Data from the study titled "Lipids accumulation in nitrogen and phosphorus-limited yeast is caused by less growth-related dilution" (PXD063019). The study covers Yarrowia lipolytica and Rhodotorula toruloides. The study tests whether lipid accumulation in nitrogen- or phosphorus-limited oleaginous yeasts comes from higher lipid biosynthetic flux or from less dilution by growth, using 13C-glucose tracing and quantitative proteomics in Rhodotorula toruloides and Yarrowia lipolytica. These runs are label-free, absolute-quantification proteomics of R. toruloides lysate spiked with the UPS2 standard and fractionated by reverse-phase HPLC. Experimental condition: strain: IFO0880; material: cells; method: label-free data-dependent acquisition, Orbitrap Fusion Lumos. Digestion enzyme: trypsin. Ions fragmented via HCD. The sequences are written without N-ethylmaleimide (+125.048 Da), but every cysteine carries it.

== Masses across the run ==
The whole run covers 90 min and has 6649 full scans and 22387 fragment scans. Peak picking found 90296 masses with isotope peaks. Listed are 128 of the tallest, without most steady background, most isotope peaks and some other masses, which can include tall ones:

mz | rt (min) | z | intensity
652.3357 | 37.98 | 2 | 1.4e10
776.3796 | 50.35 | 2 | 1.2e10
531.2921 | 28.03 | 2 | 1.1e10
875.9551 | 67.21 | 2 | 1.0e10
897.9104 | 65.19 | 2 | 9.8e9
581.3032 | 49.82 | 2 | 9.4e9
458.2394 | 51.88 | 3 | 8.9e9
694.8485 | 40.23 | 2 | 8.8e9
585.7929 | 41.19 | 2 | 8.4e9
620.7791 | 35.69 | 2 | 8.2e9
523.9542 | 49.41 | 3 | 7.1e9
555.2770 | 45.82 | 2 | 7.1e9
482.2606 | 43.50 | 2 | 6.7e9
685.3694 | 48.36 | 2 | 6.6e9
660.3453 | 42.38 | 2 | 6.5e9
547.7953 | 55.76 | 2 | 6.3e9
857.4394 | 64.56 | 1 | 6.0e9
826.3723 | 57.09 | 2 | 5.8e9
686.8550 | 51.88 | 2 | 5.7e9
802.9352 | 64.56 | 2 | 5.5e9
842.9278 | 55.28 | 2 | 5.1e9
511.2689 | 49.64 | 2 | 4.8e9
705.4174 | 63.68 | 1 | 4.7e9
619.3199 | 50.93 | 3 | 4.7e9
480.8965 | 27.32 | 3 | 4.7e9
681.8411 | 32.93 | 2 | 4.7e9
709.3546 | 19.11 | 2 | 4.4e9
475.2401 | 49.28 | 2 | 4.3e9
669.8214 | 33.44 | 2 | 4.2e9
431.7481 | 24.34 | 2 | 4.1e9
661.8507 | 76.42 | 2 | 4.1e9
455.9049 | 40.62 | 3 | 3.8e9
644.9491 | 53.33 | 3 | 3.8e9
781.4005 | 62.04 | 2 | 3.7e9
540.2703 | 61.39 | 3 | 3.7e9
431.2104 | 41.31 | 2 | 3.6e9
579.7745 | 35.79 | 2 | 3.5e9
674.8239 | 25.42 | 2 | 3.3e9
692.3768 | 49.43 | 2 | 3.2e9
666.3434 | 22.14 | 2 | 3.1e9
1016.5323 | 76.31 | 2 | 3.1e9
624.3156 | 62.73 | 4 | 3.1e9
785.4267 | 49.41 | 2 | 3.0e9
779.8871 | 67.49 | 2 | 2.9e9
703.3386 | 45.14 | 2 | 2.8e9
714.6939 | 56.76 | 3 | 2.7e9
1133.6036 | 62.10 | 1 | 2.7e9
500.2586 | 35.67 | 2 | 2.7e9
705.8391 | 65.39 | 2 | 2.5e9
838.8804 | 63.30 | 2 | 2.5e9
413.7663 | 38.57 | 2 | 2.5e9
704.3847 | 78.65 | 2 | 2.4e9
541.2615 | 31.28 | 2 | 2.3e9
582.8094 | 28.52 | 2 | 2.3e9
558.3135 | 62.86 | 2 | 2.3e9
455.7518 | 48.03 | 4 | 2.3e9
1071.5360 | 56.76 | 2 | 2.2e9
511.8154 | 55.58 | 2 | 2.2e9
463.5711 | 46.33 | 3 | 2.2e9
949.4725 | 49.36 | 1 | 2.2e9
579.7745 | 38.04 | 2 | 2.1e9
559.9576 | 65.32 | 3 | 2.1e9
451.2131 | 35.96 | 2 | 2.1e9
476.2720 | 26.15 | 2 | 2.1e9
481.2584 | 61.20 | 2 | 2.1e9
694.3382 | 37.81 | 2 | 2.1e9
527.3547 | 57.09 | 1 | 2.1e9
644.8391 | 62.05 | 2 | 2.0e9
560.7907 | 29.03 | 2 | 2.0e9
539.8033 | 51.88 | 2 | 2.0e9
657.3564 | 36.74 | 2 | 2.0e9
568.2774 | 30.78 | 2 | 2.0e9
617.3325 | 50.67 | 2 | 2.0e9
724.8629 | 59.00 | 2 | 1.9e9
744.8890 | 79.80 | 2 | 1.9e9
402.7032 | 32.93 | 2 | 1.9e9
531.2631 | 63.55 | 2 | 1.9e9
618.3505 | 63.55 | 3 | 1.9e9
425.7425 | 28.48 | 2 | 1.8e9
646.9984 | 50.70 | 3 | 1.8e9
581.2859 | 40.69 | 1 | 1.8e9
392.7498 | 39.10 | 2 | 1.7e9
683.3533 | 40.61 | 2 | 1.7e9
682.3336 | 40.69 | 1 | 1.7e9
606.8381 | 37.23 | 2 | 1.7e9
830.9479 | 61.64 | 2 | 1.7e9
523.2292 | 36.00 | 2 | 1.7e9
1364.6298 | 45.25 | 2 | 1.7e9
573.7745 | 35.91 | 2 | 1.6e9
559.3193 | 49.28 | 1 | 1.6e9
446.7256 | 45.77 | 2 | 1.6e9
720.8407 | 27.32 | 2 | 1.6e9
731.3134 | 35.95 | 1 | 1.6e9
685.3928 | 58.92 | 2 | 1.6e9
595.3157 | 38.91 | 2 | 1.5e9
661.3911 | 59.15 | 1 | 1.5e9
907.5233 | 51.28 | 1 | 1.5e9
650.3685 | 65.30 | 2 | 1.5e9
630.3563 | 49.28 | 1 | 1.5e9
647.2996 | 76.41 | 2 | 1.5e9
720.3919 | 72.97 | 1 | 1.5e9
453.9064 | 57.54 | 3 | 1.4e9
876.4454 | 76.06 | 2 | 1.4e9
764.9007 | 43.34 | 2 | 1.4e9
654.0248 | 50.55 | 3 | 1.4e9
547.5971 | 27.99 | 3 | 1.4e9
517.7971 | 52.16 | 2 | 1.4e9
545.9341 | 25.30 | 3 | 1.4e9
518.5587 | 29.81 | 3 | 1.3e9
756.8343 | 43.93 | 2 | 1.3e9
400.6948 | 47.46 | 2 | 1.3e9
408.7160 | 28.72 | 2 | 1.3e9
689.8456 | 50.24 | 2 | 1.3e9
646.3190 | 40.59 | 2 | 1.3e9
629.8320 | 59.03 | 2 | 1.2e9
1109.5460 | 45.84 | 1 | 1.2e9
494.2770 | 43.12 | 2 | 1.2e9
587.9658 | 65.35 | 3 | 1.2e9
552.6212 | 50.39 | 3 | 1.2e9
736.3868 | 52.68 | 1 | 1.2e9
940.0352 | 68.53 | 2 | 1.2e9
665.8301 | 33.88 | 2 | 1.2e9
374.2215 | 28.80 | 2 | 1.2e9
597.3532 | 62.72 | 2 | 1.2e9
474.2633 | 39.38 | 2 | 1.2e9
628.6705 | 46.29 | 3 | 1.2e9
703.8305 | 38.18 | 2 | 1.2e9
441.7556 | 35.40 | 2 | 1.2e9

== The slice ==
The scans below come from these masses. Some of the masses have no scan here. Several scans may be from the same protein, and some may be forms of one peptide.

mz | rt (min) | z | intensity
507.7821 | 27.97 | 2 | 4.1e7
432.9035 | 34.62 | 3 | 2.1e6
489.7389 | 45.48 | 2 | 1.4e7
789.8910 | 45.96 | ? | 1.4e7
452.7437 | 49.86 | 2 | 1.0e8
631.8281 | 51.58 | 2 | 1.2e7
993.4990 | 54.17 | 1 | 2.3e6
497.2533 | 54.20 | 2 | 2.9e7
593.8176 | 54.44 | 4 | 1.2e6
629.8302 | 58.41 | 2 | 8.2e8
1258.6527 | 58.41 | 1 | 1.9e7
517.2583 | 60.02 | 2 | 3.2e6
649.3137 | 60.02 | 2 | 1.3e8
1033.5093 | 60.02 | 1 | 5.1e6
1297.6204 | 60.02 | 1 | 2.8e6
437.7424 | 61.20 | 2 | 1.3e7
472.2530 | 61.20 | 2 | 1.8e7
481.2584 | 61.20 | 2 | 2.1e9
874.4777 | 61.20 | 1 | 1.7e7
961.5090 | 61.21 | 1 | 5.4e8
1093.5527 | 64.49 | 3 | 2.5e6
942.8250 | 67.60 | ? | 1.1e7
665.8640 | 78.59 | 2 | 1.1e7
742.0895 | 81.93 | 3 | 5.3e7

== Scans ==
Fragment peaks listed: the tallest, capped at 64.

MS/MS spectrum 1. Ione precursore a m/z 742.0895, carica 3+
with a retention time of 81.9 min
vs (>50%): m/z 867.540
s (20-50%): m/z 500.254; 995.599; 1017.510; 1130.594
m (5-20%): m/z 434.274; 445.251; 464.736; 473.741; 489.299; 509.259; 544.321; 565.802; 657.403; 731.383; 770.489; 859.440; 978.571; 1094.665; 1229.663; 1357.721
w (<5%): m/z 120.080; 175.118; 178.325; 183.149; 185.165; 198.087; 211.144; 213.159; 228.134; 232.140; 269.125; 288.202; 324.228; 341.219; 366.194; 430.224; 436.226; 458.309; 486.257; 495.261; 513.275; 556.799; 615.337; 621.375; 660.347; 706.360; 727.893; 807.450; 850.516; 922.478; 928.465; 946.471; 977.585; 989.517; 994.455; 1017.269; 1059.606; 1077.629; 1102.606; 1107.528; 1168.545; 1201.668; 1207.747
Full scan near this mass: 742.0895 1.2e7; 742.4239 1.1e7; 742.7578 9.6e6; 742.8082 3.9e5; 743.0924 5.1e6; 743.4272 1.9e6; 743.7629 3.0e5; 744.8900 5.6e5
Fragment ions: 120.080 [immonium F] | 175.118 [y1] | 183.149 [internal PI-CO] | 185.165 [internal LV-CO] | 211.144 [internal PI] | 213.159 [internal LV] | 228.134 [internal VQ] | 232.140 [y2] | 324.228 [internal PIL] | 341.219 [internal LVQ] | 366.194 [b6++] | 430.224 [b7++] | 434.274 [y8++] | 445.251 [y4] | 464.736 [b8-H2O++] | 473.741 [b8++] | 495.261 [b4-H2O] | 500.254 [b9-H2O++] | 509.259 [b9++] | 513.275 [b4] | 544.321 [y5] | 556.799 [b10-H2O++] | 565.802 [b10++] | 615.337 [b11++] | 657.403 [y6] | 660.347 [b5] | 727.893 [b13++] | 731.383 [b6] | 770.489 [y7] | 850.516 [y8-NH3] | 859.440 [b7] | 867.540 [y8] | 928.465 [b8-H2O] | 946.471 [b8] | 978.571 [y9-NH3] | 989.517 [a9] | 995.599 [y9] | 1017.510 [b9] | 1077.629 [y10-NH3] | 1094.665 [y10] | 1102.606 [a10] | 1130.594 [b10] | 1201.668 [a11] | 1207.747 [y11] | 1229.663 [b11] | 1357.721 [b12]
Possible identities: {"RIQDFAQSALVQPILVNVGR": "confident"}
Protein: RNA helicase (RHTO0S_03e12684g, A0A061ANK5)

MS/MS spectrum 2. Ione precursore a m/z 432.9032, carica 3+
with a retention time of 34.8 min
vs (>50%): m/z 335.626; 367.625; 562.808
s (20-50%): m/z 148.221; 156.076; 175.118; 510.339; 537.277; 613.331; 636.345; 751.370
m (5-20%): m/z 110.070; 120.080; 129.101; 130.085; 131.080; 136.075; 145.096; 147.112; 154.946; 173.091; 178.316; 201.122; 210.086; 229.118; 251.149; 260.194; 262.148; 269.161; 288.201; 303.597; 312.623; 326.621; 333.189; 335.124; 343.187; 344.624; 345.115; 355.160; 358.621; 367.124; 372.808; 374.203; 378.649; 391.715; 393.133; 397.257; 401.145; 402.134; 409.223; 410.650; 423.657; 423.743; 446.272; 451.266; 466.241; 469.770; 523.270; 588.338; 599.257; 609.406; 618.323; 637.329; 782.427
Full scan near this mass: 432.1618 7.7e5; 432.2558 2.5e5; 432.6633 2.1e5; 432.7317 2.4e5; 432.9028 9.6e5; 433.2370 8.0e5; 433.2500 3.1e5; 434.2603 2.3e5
Fragment ions: 110.070 [immonium H] | 136.075 [immonium Y] | 145.096 [a2] | 173.091 [b2] | 175.118 [y1] | 288.201 [y2] | 343.187 [y5++] | 391.715 [y6++] | 409.223 [y9+++] | 451.266 [y3] | 469.770 [y7++] | 562.808 [y8++] | 613.331 [y9++] | 782.427 [y6]
Possible identities: {"ATWRPPHYIR": "possible", "ATWRPPHYLR": "possible"}
The I/L forms fit the peaks equally well.
Protein: RNA helicase (RHTO0S_03e12684g, A0A061ANK5)

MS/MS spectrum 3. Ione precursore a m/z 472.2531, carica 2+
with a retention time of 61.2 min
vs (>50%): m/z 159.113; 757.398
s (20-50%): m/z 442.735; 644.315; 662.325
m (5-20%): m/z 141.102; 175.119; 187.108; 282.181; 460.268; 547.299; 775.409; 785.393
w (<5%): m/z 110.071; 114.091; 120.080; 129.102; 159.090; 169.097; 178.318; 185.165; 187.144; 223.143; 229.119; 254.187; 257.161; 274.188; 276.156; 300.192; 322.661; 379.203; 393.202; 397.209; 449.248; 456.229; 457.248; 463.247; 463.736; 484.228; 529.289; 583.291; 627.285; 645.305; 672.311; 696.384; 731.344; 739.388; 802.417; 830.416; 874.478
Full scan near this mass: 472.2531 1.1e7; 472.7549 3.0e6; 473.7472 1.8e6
Fragment ions: 159.090 [immonium W] | 159.113 [a2] | 169.097 [b2-H2O] | 175.119 [y1] | 187.108 [b2] | 257.161 [y2-NH3] | 274.188 [y2] | 282.181 [b3-H2O] | 300.192 [b3] | 322.661 [y5++] | 379.203 [y6++] | 397.209 [b4] | 460.268 [y3] | 463.247 [p-H2O++] | 463.736 [p-NH3++] | 529.289 [y4-H2O] | 547.299 [y4] | 627.285 [y5-NH3] | 644.315 [y5] | 739.388 [y6-H2O] | 757.398 [y6]
Possible identities: {"SVLD[-18.0106]SWVR": "likely", "SVLDS[-18.0106]WVR": "unlikely"}
The doubt is over which residue is modified.
Protein: ATP synthase subunit 4 (FGENESH: predicted gene_6.276, A0A0K3CEX5)

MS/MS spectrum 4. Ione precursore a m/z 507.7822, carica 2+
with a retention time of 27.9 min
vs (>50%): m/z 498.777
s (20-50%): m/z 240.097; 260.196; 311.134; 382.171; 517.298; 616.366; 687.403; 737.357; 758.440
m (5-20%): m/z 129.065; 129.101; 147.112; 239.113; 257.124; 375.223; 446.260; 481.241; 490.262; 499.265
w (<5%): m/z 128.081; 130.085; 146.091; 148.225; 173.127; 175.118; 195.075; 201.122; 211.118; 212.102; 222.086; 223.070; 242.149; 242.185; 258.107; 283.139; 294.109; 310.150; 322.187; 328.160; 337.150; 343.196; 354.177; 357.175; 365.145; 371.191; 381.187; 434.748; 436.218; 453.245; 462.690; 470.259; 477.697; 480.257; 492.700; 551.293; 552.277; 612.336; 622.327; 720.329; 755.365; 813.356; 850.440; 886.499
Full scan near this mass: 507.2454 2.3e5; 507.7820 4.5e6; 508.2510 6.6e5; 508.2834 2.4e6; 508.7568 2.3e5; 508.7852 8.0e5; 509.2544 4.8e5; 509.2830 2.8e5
Fragment ions: 129.101 [y1-H2O] | 130.085 [y1-NH3] | 147.112 [y1] | 239.113 [b2-H2O] | 240.097 [b2-NH3] | 242.149 [internal AAV] | 242.185 [y2-H2O] | 257.124 [b2] | 258.107 [internal AAD] | 260.196 [y2] | 310.150 [b3-H2O] | 311.134 [b3-NH3] | 328.160 [b3] | 357.175 [internal VAAD] | 371.191 [internal AADI] | 375.223 [y3] | 381.187 [b4-H2O] | 382.171 [b4-NH3] | 434.748 [y9-H2O++] | 446.260 [y4] | 480.257 [b5-H2O] | 481.241 [b5-NH3] | 498.777 [p-H2O++] | 499.265 [p-NH3++] | 517.298 [y5] | 551.293 [b6-H2O] | 552.277 [b6-NH3] | 616.366 [y6] | 622.327 [b7-H2O] | 687.403 [y7] | 737.357 [b8-H2O] | 755.365 [b8] | 758.440 [y8] | 850.440 [b9-H2O] | 886.499 [y9]
Possible identities: {"QQAAVAADIK": "confident"}
Protein: ATP synthase subunit 4 (FGENESH: predicted gene_6.276, A0A0K3CEX5)

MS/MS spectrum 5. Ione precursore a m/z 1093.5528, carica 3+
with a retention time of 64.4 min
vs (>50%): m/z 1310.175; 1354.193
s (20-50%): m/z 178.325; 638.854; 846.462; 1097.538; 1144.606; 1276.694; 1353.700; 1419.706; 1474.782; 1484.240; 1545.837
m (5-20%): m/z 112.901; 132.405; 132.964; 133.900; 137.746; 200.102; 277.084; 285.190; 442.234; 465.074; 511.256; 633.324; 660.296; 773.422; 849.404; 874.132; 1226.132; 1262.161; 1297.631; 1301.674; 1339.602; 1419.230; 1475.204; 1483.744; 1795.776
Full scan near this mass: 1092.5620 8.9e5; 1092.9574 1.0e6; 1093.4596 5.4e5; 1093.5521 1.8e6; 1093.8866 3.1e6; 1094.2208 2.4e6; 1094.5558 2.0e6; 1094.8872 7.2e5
Fragment ions: 200.102 [b3] | 442.234 [b5] | 638.854 [y13++] | 660.296 [b7] | 773.422 [y16++] | 846.462 [y9] | 1144.606 [y24++] | 1226.132 [y25++] | 1276.694 [y13] | 1301.674 [y27-NH3++] | 1310.175 [y27++] | 1353.700 [y28++] | 1354.193 [y28++ isotope] | 1419.230 [y29++] | 1474.782 [y15] | 1475.204 [y30-NH3++] | 1483.744 [y30++] | 1484.240 [y30++ isotope] | 1545.837 [y16]
Possible identities: {"AGAIEMSPAYSSGQNGLVAPTPPHVVNGTGSALK": "probable"}
Protein: BY PROTMAP: gi|472585646|gb|EMS23197.1| tRNA-splicing endonuclease [Rhodosporidium toruloides NP11] gi|647400666|emb|CDR46333.1| RHTO0S12e03224g1_1 [Rhodosporidium toruloides] (FGENESH: predicted gene_14.131, A0A0K3CQG7)

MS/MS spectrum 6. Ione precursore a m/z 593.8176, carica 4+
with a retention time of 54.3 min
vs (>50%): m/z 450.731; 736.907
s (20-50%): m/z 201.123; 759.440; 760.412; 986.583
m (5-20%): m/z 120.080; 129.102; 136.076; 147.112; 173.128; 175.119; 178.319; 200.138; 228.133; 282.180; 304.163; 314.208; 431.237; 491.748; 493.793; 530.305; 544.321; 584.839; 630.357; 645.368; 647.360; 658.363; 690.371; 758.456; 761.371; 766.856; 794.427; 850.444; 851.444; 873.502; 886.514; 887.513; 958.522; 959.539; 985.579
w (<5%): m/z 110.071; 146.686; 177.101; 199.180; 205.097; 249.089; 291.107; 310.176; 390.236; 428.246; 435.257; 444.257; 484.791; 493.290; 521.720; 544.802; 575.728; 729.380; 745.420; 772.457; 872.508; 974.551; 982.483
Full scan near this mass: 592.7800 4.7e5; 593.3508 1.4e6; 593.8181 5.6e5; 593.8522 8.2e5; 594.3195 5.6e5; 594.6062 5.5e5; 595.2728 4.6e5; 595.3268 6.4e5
Fragment ions: no assignments
Possible identities: unassigned

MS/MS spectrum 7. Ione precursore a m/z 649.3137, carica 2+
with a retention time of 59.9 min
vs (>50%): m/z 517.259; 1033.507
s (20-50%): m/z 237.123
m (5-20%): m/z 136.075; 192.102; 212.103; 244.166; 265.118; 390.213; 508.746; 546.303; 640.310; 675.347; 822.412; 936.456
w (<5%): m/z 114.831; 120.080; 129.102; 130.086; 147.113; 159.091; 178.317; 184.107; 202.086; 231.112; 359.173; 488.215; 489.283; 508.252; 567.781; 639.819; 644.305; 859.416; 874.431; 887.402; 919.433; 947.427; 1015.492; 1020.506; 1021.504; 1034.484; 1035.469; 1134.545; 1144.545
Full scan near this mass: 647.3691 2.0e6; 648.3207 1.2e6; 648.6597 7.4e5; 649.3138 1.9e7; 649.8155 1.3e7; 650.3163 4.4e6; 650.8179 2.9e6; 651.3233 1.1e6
Fragment ions: 120.080 [immonium F] | 129.102 [y1-H2O] | 130.086 [y1-NH3] | 136.075 [immonium Y] | 147.113 [y1] | 159.091 [immonium W] | 184.107 [internal PN-CO] | 212.103 [internal PN] | 237.123 [a2] | 265.118 [b2] | 359.173 [internal PNF] | 390.213 [y3] | 488.215 [internal PNFE] | 489.283 [y4] | 508.252 [y9-H2O++] | 508.746 [y9-NH3++] | 517.259 [y9++] | 546.303 [y5] | 567.781 [y10++] | 640.310 [p-H2O++] | 644.305 [internal PNFEGV] | 675.347 [y6] | 822.412 [y7] | 919.433 [y8-NH3] | 936.456 [y8] | 947.427 [b9-H2O] | 1015.492 [y9-H2O] | 1033.507 [y9]
Possible identities: {"YTPNFEGVGWK": "confident"}
Protein: RNA-binding protein VTS1 (FGENESH: predicted gene_18.87, A0A0K3CSR7)

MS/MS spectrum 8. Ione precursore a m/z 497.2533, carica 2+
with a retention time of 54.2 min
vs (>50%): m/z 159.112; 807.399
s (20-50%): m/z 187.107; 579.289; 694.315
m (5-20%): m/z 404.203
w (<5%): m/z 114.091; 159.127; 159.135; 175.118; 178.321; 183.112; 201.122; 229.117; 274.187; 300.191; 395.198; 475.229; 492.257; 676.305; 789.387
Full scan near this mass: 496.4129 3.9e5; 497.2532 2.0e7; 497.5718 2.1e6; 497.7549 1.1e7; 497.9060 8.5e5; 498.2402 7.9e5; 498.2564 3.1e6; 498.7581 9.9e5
Fragment ions: 159.112 [a2] | 175.118 [y1] | 187.107 [b2] | 201.122 [internal LD-CO] | 229.117 [internal LD] | 274.187 [y2] | 300.191 [b3] | 395.198 [y6-H2O++] | 404.203 [y6++] | 475.229 [y3-NH3] | 492.257 [y3] | 579.289 [y4] | 676.305 [y5-H2O] | 694.315 [y5] | 789.387 [y6-H2O] | 807.399 [y6]
Possible identities: {"SVLDSW[+31.9898]VR": "probable"}
Protein: ATP synthase subunit 4 (FGENESH: predicted gene_6.276, A0A0K3CEX5)

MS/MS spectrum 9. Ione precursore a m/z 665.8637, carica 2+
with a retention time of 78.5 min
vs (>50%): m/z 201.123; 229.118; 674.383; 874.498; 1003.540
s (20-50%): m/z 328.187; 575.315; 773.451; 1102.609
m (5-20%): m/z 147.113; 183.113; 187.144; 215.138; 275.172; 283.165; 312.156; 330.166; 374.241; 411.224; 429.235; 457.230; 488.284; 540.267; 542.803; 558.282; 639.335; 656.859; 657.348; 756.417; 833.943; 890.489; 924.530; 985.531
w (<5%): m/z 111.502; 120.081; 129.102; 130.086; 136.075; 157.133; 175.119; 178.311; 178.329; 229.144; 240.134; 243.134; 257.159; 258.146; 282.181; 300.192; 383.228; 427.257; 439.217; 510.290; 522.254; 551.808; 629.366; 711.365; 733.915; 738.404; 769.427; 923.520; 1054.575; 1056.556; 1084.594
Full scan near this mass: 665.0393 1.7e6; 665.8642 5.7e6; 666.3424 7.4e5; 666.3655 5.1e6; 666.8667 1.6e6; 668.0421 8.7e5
Fragment ions: 129.102 [y1-H2O] | 130.086 [y1-NH3] | 147.113 [y1] | 201.123 [a2] | 229.118 [b2] | 257.159 [y2-H2O] | 258.146 [y2-NH3] | 275.172 [y2] | 300.192 [a3] | 312.156 [internal VET-H2O] | 328.187 [b3] | 330.166 [internal VET] | 374.241 [y3] | 429.235 [y8-NH3++] | 439.217 [b4-H2O] | 457.230 [b4] | 488.284 [y4] | 540.267 [b5-H2O] | 542.803 [y10-H2O++] | 551.808 [y10++] | 558.282 [b5] | 575.315 [y5] | 639.335 [b6-H2O] | 656.859 [p-H2O++] | 657.348 [b6] | 674.383 [y6] | 738.404 [b7-H2O] | 756.417 [b7] | 773.451 [y7] | 874.498 [y8] | 985.531 [y9-H2O] | 1003.540 [y9] | 1056.556 [b10] | 1084.594 [y10-H2O] | 1102.609 [y10]
Possible identities: {"DLVETVVSNVQK": "confident"}
Protein: ATP synthase subunit 4 (FGENESH: predicted gene_6.276, A0A0K3CEX5)

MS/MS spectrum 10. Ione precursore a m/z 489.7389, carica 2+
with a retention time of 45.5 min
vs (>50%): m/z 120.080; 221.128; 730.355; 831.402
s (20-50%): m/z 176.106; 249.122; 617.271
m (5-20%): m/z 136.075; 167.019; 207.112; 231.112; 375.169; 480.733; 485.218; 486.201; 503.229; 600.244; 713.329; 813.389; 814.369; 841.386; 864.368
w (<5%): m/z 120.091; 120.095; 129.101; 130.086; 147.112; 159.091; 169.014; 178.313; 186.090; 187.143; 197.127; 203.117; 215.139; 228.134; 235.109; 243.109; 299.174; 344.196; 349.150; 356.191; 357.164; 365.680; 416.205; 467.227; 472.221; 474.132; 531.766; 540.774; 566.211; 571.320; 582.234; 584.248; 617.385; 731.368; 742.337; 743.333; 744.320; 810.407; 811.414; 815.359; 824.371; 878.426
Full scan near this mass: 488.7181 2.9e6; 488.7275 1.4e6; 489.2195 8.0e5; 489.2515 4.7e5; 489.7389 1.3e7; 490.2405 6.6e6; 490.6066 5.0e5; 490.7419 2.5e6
Fragment ions: 120.080 [immonium F] | 129.101 [y1-H2O] | 130.086 [y1-NH3] | 147.112 [y1] | 187.143 [internal TL-CO] | 197.127 [internal TL-H2O] | 215.139 [internal TL] | 221.128 [a2] | 228.134 [internal LN] | 231.112 [b2-H2O] | 243.109 [internal NQ] | 249.122 [b2] | 344.196 [b3-H2O] | 356.191 [internal LNQ] | 357.164 [y5-NH3++] | 365.680 [y5++] | 375.169 [y2] | 416.205 [y6++] | 480.733 [p-H2O++] | 485.218 [y3-H2O] | 486.201 [y3-NH3] | 503.229 [y3] | 584.248 [internal LNQC] | 600.244 [y4-NH3] | 617.271 [y4] | 713.329 [y5-NH3] | 730.355 [y5] | 813.389 [y6-H2O] | 831.402 [y6]
Possible identities: {"FTLNQCK": "confident"}
Protein: RNA helicase (RHTO0S_03e12684g, A0A061ANK5)

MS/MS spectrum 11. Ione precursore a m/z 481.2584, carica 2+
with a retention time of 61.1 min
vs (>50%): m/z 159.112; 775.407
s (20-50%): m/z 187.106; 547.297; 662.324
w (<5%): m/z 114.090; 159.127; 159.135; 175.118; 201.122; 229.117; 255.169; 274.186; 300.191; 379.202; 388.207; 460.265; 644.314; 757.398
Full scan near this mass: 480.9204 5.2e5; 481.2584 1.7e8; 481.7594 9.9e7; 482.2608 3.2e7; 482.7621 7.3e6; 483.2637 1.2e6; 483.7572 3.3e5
Against scan 8, the neutral mass is about 31.99 Da lighter. The peaks in common include scan 8's b2, b3, y1 and y2. Moved by the same mass, divided by the ion's charge: that scan's y3 to 460.265, y4 to 547.297, y5 to 662.324, y6 to 775.407, y6++ to 388.207.
Fragment ions: 159.112 [a2] | 175.118 [y1] | 187.106 [b2] | 201.122 [internal LD-CO] | 229.117 [internal LD] | 274.186 [y2] | 300.191 [b3] | 379.202 [y6-H2O++] | 388.207 [y6++] | 460.265 [y3] | 547.297 [y4] | 644.314 [y5-H2O] | 662.324 [y5] | 757.398 [y6-H2O] | 775.407 [y6]
Possible identities: {"SVLDSWVR": "confident"}
Protein: ATP synthase subunit 4 (FGENESH: predicted gene_6.276, A0A0K3CEX5)

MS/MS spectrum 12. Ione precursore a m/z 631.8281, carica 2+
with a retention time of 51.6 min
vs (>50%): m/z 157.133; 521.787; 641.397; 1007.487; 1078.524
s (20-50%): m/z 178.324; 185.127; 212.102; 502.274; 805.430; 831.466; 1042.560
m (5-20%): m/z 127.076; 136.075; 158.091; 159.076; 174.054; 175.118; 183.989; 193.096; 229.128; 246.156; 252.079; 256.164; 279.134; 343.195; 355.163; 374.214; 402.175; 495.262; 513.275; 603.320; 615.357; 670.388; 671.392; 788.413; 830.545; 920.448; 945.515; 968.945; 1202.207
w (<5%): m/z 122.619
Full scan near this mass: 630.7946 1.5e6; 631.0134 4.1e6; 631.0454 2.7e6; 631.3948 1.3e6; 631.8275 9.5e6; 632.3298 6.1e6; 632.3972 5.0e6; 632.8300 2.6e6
Fragment ions: 157.133 [a2] | 158.091 [y1-NH3] | 159.076 [internal AS] | 175.118 [y1] | 185.127 [b2] | 229.128 [y2-NH3] | 246.156 [y2] | 256.164 [b3] | 343.195 [b4] | 374.214 [y3] | 502.274 [y4] | 615.357 [y5] | 788.413 [y6-NH3] | 805.430 [y6] | 920.448 [y7] | 1007.487 [y8] | 1078.524 [y9]
Possible identities: {"ALASDW[+3.9949]LQQAR": "probable"}
Protein: MICOS complex subunit MIC60 (Rt10032_c29g6867, A0A511KR48)

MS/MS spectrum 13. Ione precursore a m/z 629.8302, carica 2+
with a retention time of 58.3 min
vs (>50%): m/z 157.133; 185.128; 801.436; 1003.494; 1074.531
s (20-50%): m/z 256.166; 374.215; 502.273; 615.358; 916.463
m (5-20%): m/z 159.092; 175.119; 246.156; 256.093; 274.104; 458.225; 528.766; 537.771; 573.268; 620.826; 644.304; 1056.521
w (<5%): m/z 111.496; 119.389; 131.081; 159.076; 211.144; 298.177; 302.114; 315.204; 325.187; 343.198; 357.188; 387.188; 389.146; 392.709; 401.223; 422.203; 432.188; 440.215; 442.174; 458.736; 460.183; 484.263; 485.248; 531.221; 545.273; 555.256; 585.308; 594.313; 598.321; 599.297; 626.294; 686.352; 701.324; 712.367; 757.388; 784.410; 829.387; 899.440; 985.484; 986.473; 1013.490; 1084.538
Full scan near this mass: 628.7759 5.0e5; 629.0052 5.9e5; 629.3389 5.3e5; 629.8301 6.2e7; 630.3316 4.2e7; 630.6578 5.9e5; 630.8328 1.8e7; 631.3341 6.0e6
Relative to scan 12, the neutral mass is about 4.00 Da lighter. The peaks in common include scan 12's b2, b3, b4, y1, y2, y3, y4 and y5. Moved by the same mass: scan 12's y6 to 801.436, y7 to 916.463, y8 to 1003.494, y9 to 1074.531.
Fragment ions: 131.081 [internal AS-CO] | 157.133 [a2] | 159.076 [internal AS] | 159.092 [immonium W] | 175.119 [y1] | 185.128 [b2] | 246.156 [y2] | 256.093 [internal ASD-H2O] | 256.166 [b3] | 274.104 [internal ASD] | 302.114 [internal DW] | 315.204 [a4] | 325.187 [b4-H2O] | 343.198 [b4] | 357.188 [y3-NH3] | 374.215 [y3] | 387.188 [internal LASD] | 389.146 [internal SDW] | 392.709 [y6-NH3++] | 401.223 [y6++] | 440.215 [b5-H2O] | 458.225 [b5] | 458.736 [y7++] | 460.183 [internal ASDW] | 484.263 [y4-H2O] | 485.248 [y4-NH3] | 502.273 [y4] | 528.766 [y9-H2O++] | 537.771 [y9++] | 585.308 [y10-H2O++] | 594.313 [y10++] | 615.358 [y5] | 620.826 [p-H2O++] | 626.294 [b6-H2O] | 644.304 [b6] | 757.388 [b7] | 784.410 [y6-NH3] | 801.436 [y6] | 899.440 [y7-NH3] | 916.463 [y7] | 985.484 [y8-H2O] | 986.473 [y8-NH3] | 1003.494 [y8] | 1056.521 [y9-H2O] | 1074.531 [y9] | 1084.538 [b10]
Possible identities: {"ALASDWLQQAR": "confident"}
Protein: MICOS complex subunit MIC60 (Rt10032_c29g6867, A0A511KR48)

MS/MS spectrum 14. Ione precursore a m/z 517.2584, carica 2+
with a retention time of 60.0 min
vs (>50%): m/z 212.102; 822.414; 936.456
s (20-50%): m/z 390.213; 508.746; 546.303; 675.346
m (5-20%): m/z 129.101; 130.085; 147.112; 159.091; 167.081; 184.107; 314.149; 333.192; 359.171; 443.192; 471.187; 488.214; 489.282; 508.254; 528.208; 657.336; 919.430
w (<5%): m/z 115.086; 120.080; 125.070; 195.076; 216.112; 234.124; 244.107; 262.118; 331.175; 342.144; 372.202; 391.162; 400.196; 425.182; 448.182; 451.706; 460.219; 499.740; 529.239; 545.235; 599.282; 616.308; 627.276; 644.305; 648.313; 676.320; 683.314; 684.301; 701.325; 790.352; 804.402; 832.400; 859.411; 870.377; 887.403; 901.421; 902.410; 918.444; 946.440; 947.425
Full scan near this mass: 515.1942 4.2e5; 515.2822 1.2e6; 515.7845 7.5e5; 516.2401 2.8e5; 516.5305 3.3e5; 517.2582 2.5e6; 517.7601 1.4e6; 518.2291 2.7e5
Relative to scan 7, the neutral mass is about 264.11 Da lighter. The two peak together, so the shorter may have broken off the longer in the ion source. Recurring here: scan 7's y1, y3, y4, y5, y6, y7 and y8.
Fragment ions: 120.080 [immonium F] | 129.101 [y1-H2O] | 130.085 [y1-NH3] | 147.112 [y1] | 159.091 [immonium W] | 184.107 [a2] | 195.076 [b2-NH3] | 212.102 [b2] | 216.112 [internal GW-CO] | 234.124 [internal NF-CO] | 244.107 [internal GW] | 262.118 [internal NF] | 331.175 [a3] | 333.192 [y2] | 342.144 [b3-NH3] | 359.171 [b3] | 372.202 [y3-H2O] | 390.213 [y3] | 391.162 [internal NFE] | 400.196 [internal GVGW] | 448.182 [internal NFEG] | 460.219 [y8-NH3++] | 471.187 [b4-NH3] | 488.214 [b4] | 489.282 [y4] | 508.254 [p-H2O++] | 508.746 [p-NH3++] | 528.208 [b5-NH3] | 545.235 [b5] | 546.303 [y5] | 616.308 [a6] | 627.276 [b6-NH3] | 644.305 [b6] | 657.336 [y6-H2O] | 675.346 [y6] | 683.314 [b7-H2O] | 684.301 [b7-NH3] | 701.325 [b7] | 804.402 [y7-H2O] | 822.414 [y7] | 859.411 [a8] | 870.377 [b8-NH3] | 887.403 [b8] | 918.444 [y8-H2O] | 919.430 [y8-NH3] | 936.456 [y8]
Possible identities: {"PNFEGVGWK": "confident"}
Protein: RNA-binding protein VTS1 (FGENESH: predicted gene_18.87, A0A0K3CSR7)

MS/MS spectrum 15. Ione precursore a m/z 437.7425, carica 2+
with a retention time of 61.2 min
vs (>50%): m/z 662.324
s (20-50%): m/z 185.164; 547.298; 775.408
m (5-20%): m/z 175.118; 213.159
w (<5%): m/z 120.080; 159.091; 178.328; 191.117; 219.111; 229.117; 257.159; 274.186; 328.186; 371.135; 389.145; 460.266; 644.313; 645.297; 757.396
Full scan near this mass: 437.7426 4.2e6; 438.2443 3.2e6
Relative to scan 11, this peptide measures about 87.03 Da lighter. The two peak together, so the shorter may have broken off the longer in the ion source. Recurring here: scan 11's y1, y2, y3, y4, y5 and y6. Shifted by that mass: that scan's b3 to 213.159 (b2 here).
Fragment ions: 159.091 [immonium W] | 175.118 [y1] | 185.164 [a2] | 213.159 [b2] | 229.117 [internal LD] | 257.159 [y2-NH3] | 274.186 [y2] | 328.186 [b3] | 371.135 [internal DSW-H2O] | 389.145 [internal DSW] | 460.266 [y3] | 547.298 [y4] | 644.313 [y5-H2O] | 645.297 [y5-NH3] | 662.324 [y5] | 757.396 [y6-H2O] | 775.408 [y6]
Possible identities: {"VLDSWVR": "confident"}
Protein: ATP synthase subunit 4 (FGENESH: predicted gene_6.276, A0A0K3CEX5)

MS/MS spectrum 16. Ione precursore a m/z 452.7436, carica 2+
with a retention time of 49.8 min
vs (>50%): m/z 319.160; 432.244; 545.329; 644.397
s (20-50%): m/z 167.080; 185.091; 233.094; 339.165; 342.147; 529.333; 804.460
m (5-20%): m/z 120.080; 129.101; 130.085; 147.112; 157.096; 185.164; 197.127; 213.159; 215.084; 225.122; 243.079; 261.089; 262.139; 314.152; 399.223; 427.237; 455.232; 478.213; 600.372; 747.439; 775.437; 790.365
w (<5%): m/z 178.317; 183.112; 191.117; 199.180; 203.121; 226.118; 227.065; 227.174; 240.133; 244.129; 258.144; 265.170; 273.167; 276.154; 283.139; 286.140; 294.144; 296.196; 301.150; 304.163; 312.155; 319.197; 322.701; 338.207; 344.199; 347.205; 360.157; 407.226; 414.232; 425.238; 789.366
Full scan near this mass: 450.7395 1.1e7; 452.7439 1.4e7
Fragment ions: 129.101 [y1-H2O] | 130.085 [y1-NH3] | 147.112 [y1] | 185.164 [internal VL-CO] | 199.180 [internal LL-CO] | 213.159 [internal VL] | 227.174 [internal LL] | 233.094 [a2] | 243.079 [b2-H2O] | 244.129 [y2-H2O] | 261.089 [b2] | 262.139 [y2] | 273.167 [y5++] | 286.140 [internal LGD] | 301.150 [y3-H2O] | 319.160 [y3] | 322.701 [y6++] | 342.147 [b3-H2O] | 344.199 [internal MVL] | 360.157 [b3] | 399.223 [internal LLGD] | 414.232 [y4-H2O] | 432.244 [y4] | 455.232 [b4-H2O] | 545.329 [y5] | 644.397 [y6] | 775.437 [y7]
Possible identities: {"EMVLLGDK": "confident"}
Protein: RNA-binding protein VTS1 (FGENESH: predicted gene_18.87, A0A0K3CSR7)

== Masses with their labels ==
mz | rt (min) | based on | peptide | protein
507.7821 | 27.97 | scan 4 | QQAAVAADIK | ATP synthase subunit 4 (A0A0K3CEX5)
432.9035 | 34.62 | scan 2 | ATWRPPHYIR (I or L uncertain) | RNA helicase (A0A061ANK5)
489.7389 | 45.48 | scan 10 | FTLNQCK | RNA helicase (A0A061ANK5)
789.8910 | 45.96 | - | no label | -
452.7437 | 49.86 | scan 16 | EMVLLGDK | RNA-binding protein VTS1 (A0A0K3CSR7)
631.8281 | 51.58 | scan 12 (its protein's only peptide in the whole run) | ALASDW[+3.9949]LQQAR | MICOS complex subunit MIC60 (A0A511KR48) (rests on one peptide)
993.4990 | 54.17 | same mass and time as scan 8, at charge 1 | SVLDSW[+31.9898]VR | ATP synthase subunit 4 (A0A0K3CEX5)
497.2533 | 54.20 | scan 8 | SVLDSW[+31.9898]VR | ATP synthase subunit 4 (A0A0K3CEX5)
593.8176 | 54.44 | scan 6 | no label | -
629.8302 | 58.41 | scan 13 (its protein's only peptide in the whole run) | ALASDWLQQAR | MICOS complex subunit MIC60 (A0A511KR48) (rests on one peptide)
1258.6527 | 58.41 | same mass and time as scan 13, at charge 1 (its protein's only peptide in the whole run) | ALASDWLQQAR | MICOS complex subunit MIC60 (A0A511KR48) (rests on one peptide)
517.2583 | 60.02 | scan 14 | PNFEGVGWK | RNA-binding protein VTS1 (A0A0K3CSR7)
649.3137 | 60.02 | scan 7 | YTPNFEGVGWK | RNA-binding protein VTS1 (A0A0K3CSR7)
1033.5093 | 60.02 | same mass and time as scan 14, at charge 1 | PNFEGVGWK | RNA-binding protein VTS1 (A0A0K3CSR7)
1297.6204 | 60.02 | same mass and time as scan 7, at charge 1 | YTPNFEGVGWK | RNA-binding protein VTS1 (A0A0K3CSR7)
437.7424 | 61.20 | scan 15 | VLDSWVR | ATP synthase subunit 4 (A0A0K3CEX5)
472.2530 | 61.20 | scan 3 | SVLD[-18.0106]SWVR (site uncertain) | ATP synthase subunit 4 (A0A0K3CEX5)
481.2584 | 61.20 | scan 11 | SVLDSWVR | ATP synthase subunit 4 (A0A0K3CEX5)
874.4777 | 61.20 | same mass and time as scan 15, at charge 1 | VLDSWVR | ATP synthase subunit 4 (A0A0K3CEX5)
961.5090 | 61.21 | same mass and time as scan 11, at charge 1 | SVLDSWVR | ATP synthase subunit 4 (A0A0K3CEX5)
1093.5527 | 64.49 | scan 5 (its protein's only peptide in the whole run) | AGAIEMSPAYSSGQNGLVAPTPPHVVNGTGSALK | BY PROTMAP: gi|472585646|gb|EMS23197.1| tRNA-splicing endonuclease [Rhodosporidium toruloides NP11] gi|647400666|emb|CDR46333.1| RHTO0S12e03224g1_1 [Rhodosporidium toruloides] (A0A0K3CQG7) (rests on one peptide)
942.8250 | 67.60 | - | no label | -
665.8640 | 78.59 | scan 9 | DLVETVVSNVQK | ATP synthase subunit 4 (A0A0K3CEX5)
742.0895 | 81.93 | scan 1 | RIQDFAQSALVQPILVNVGR | RNA helicase (A0A061ANK5)

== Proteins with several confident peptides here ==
- Scans 1, 2 and 10: 3 peptides of RNA helicase (RHTO0S_03e12684g, A0A061ANK5). These scans cover residues 163-172, 352-358 and 400-419 of its 637 residues.
- Scans 3, 4, 8, 9, 11 and 15: 4 peptides of ATP synthase subunit 4 (FGENESH: predicted gene_6.276, A0A0K3CEX5). These scans cover residues 170-187 and 199-210 of its 238 residues.
- Scans 7, 14 and 16: 3 peptides of RNA-binding protein VTS1 (FGENESH: predicted gene_18.87, A0A0K3CSR7). These scans cover residues 804-822 of its 895 residues.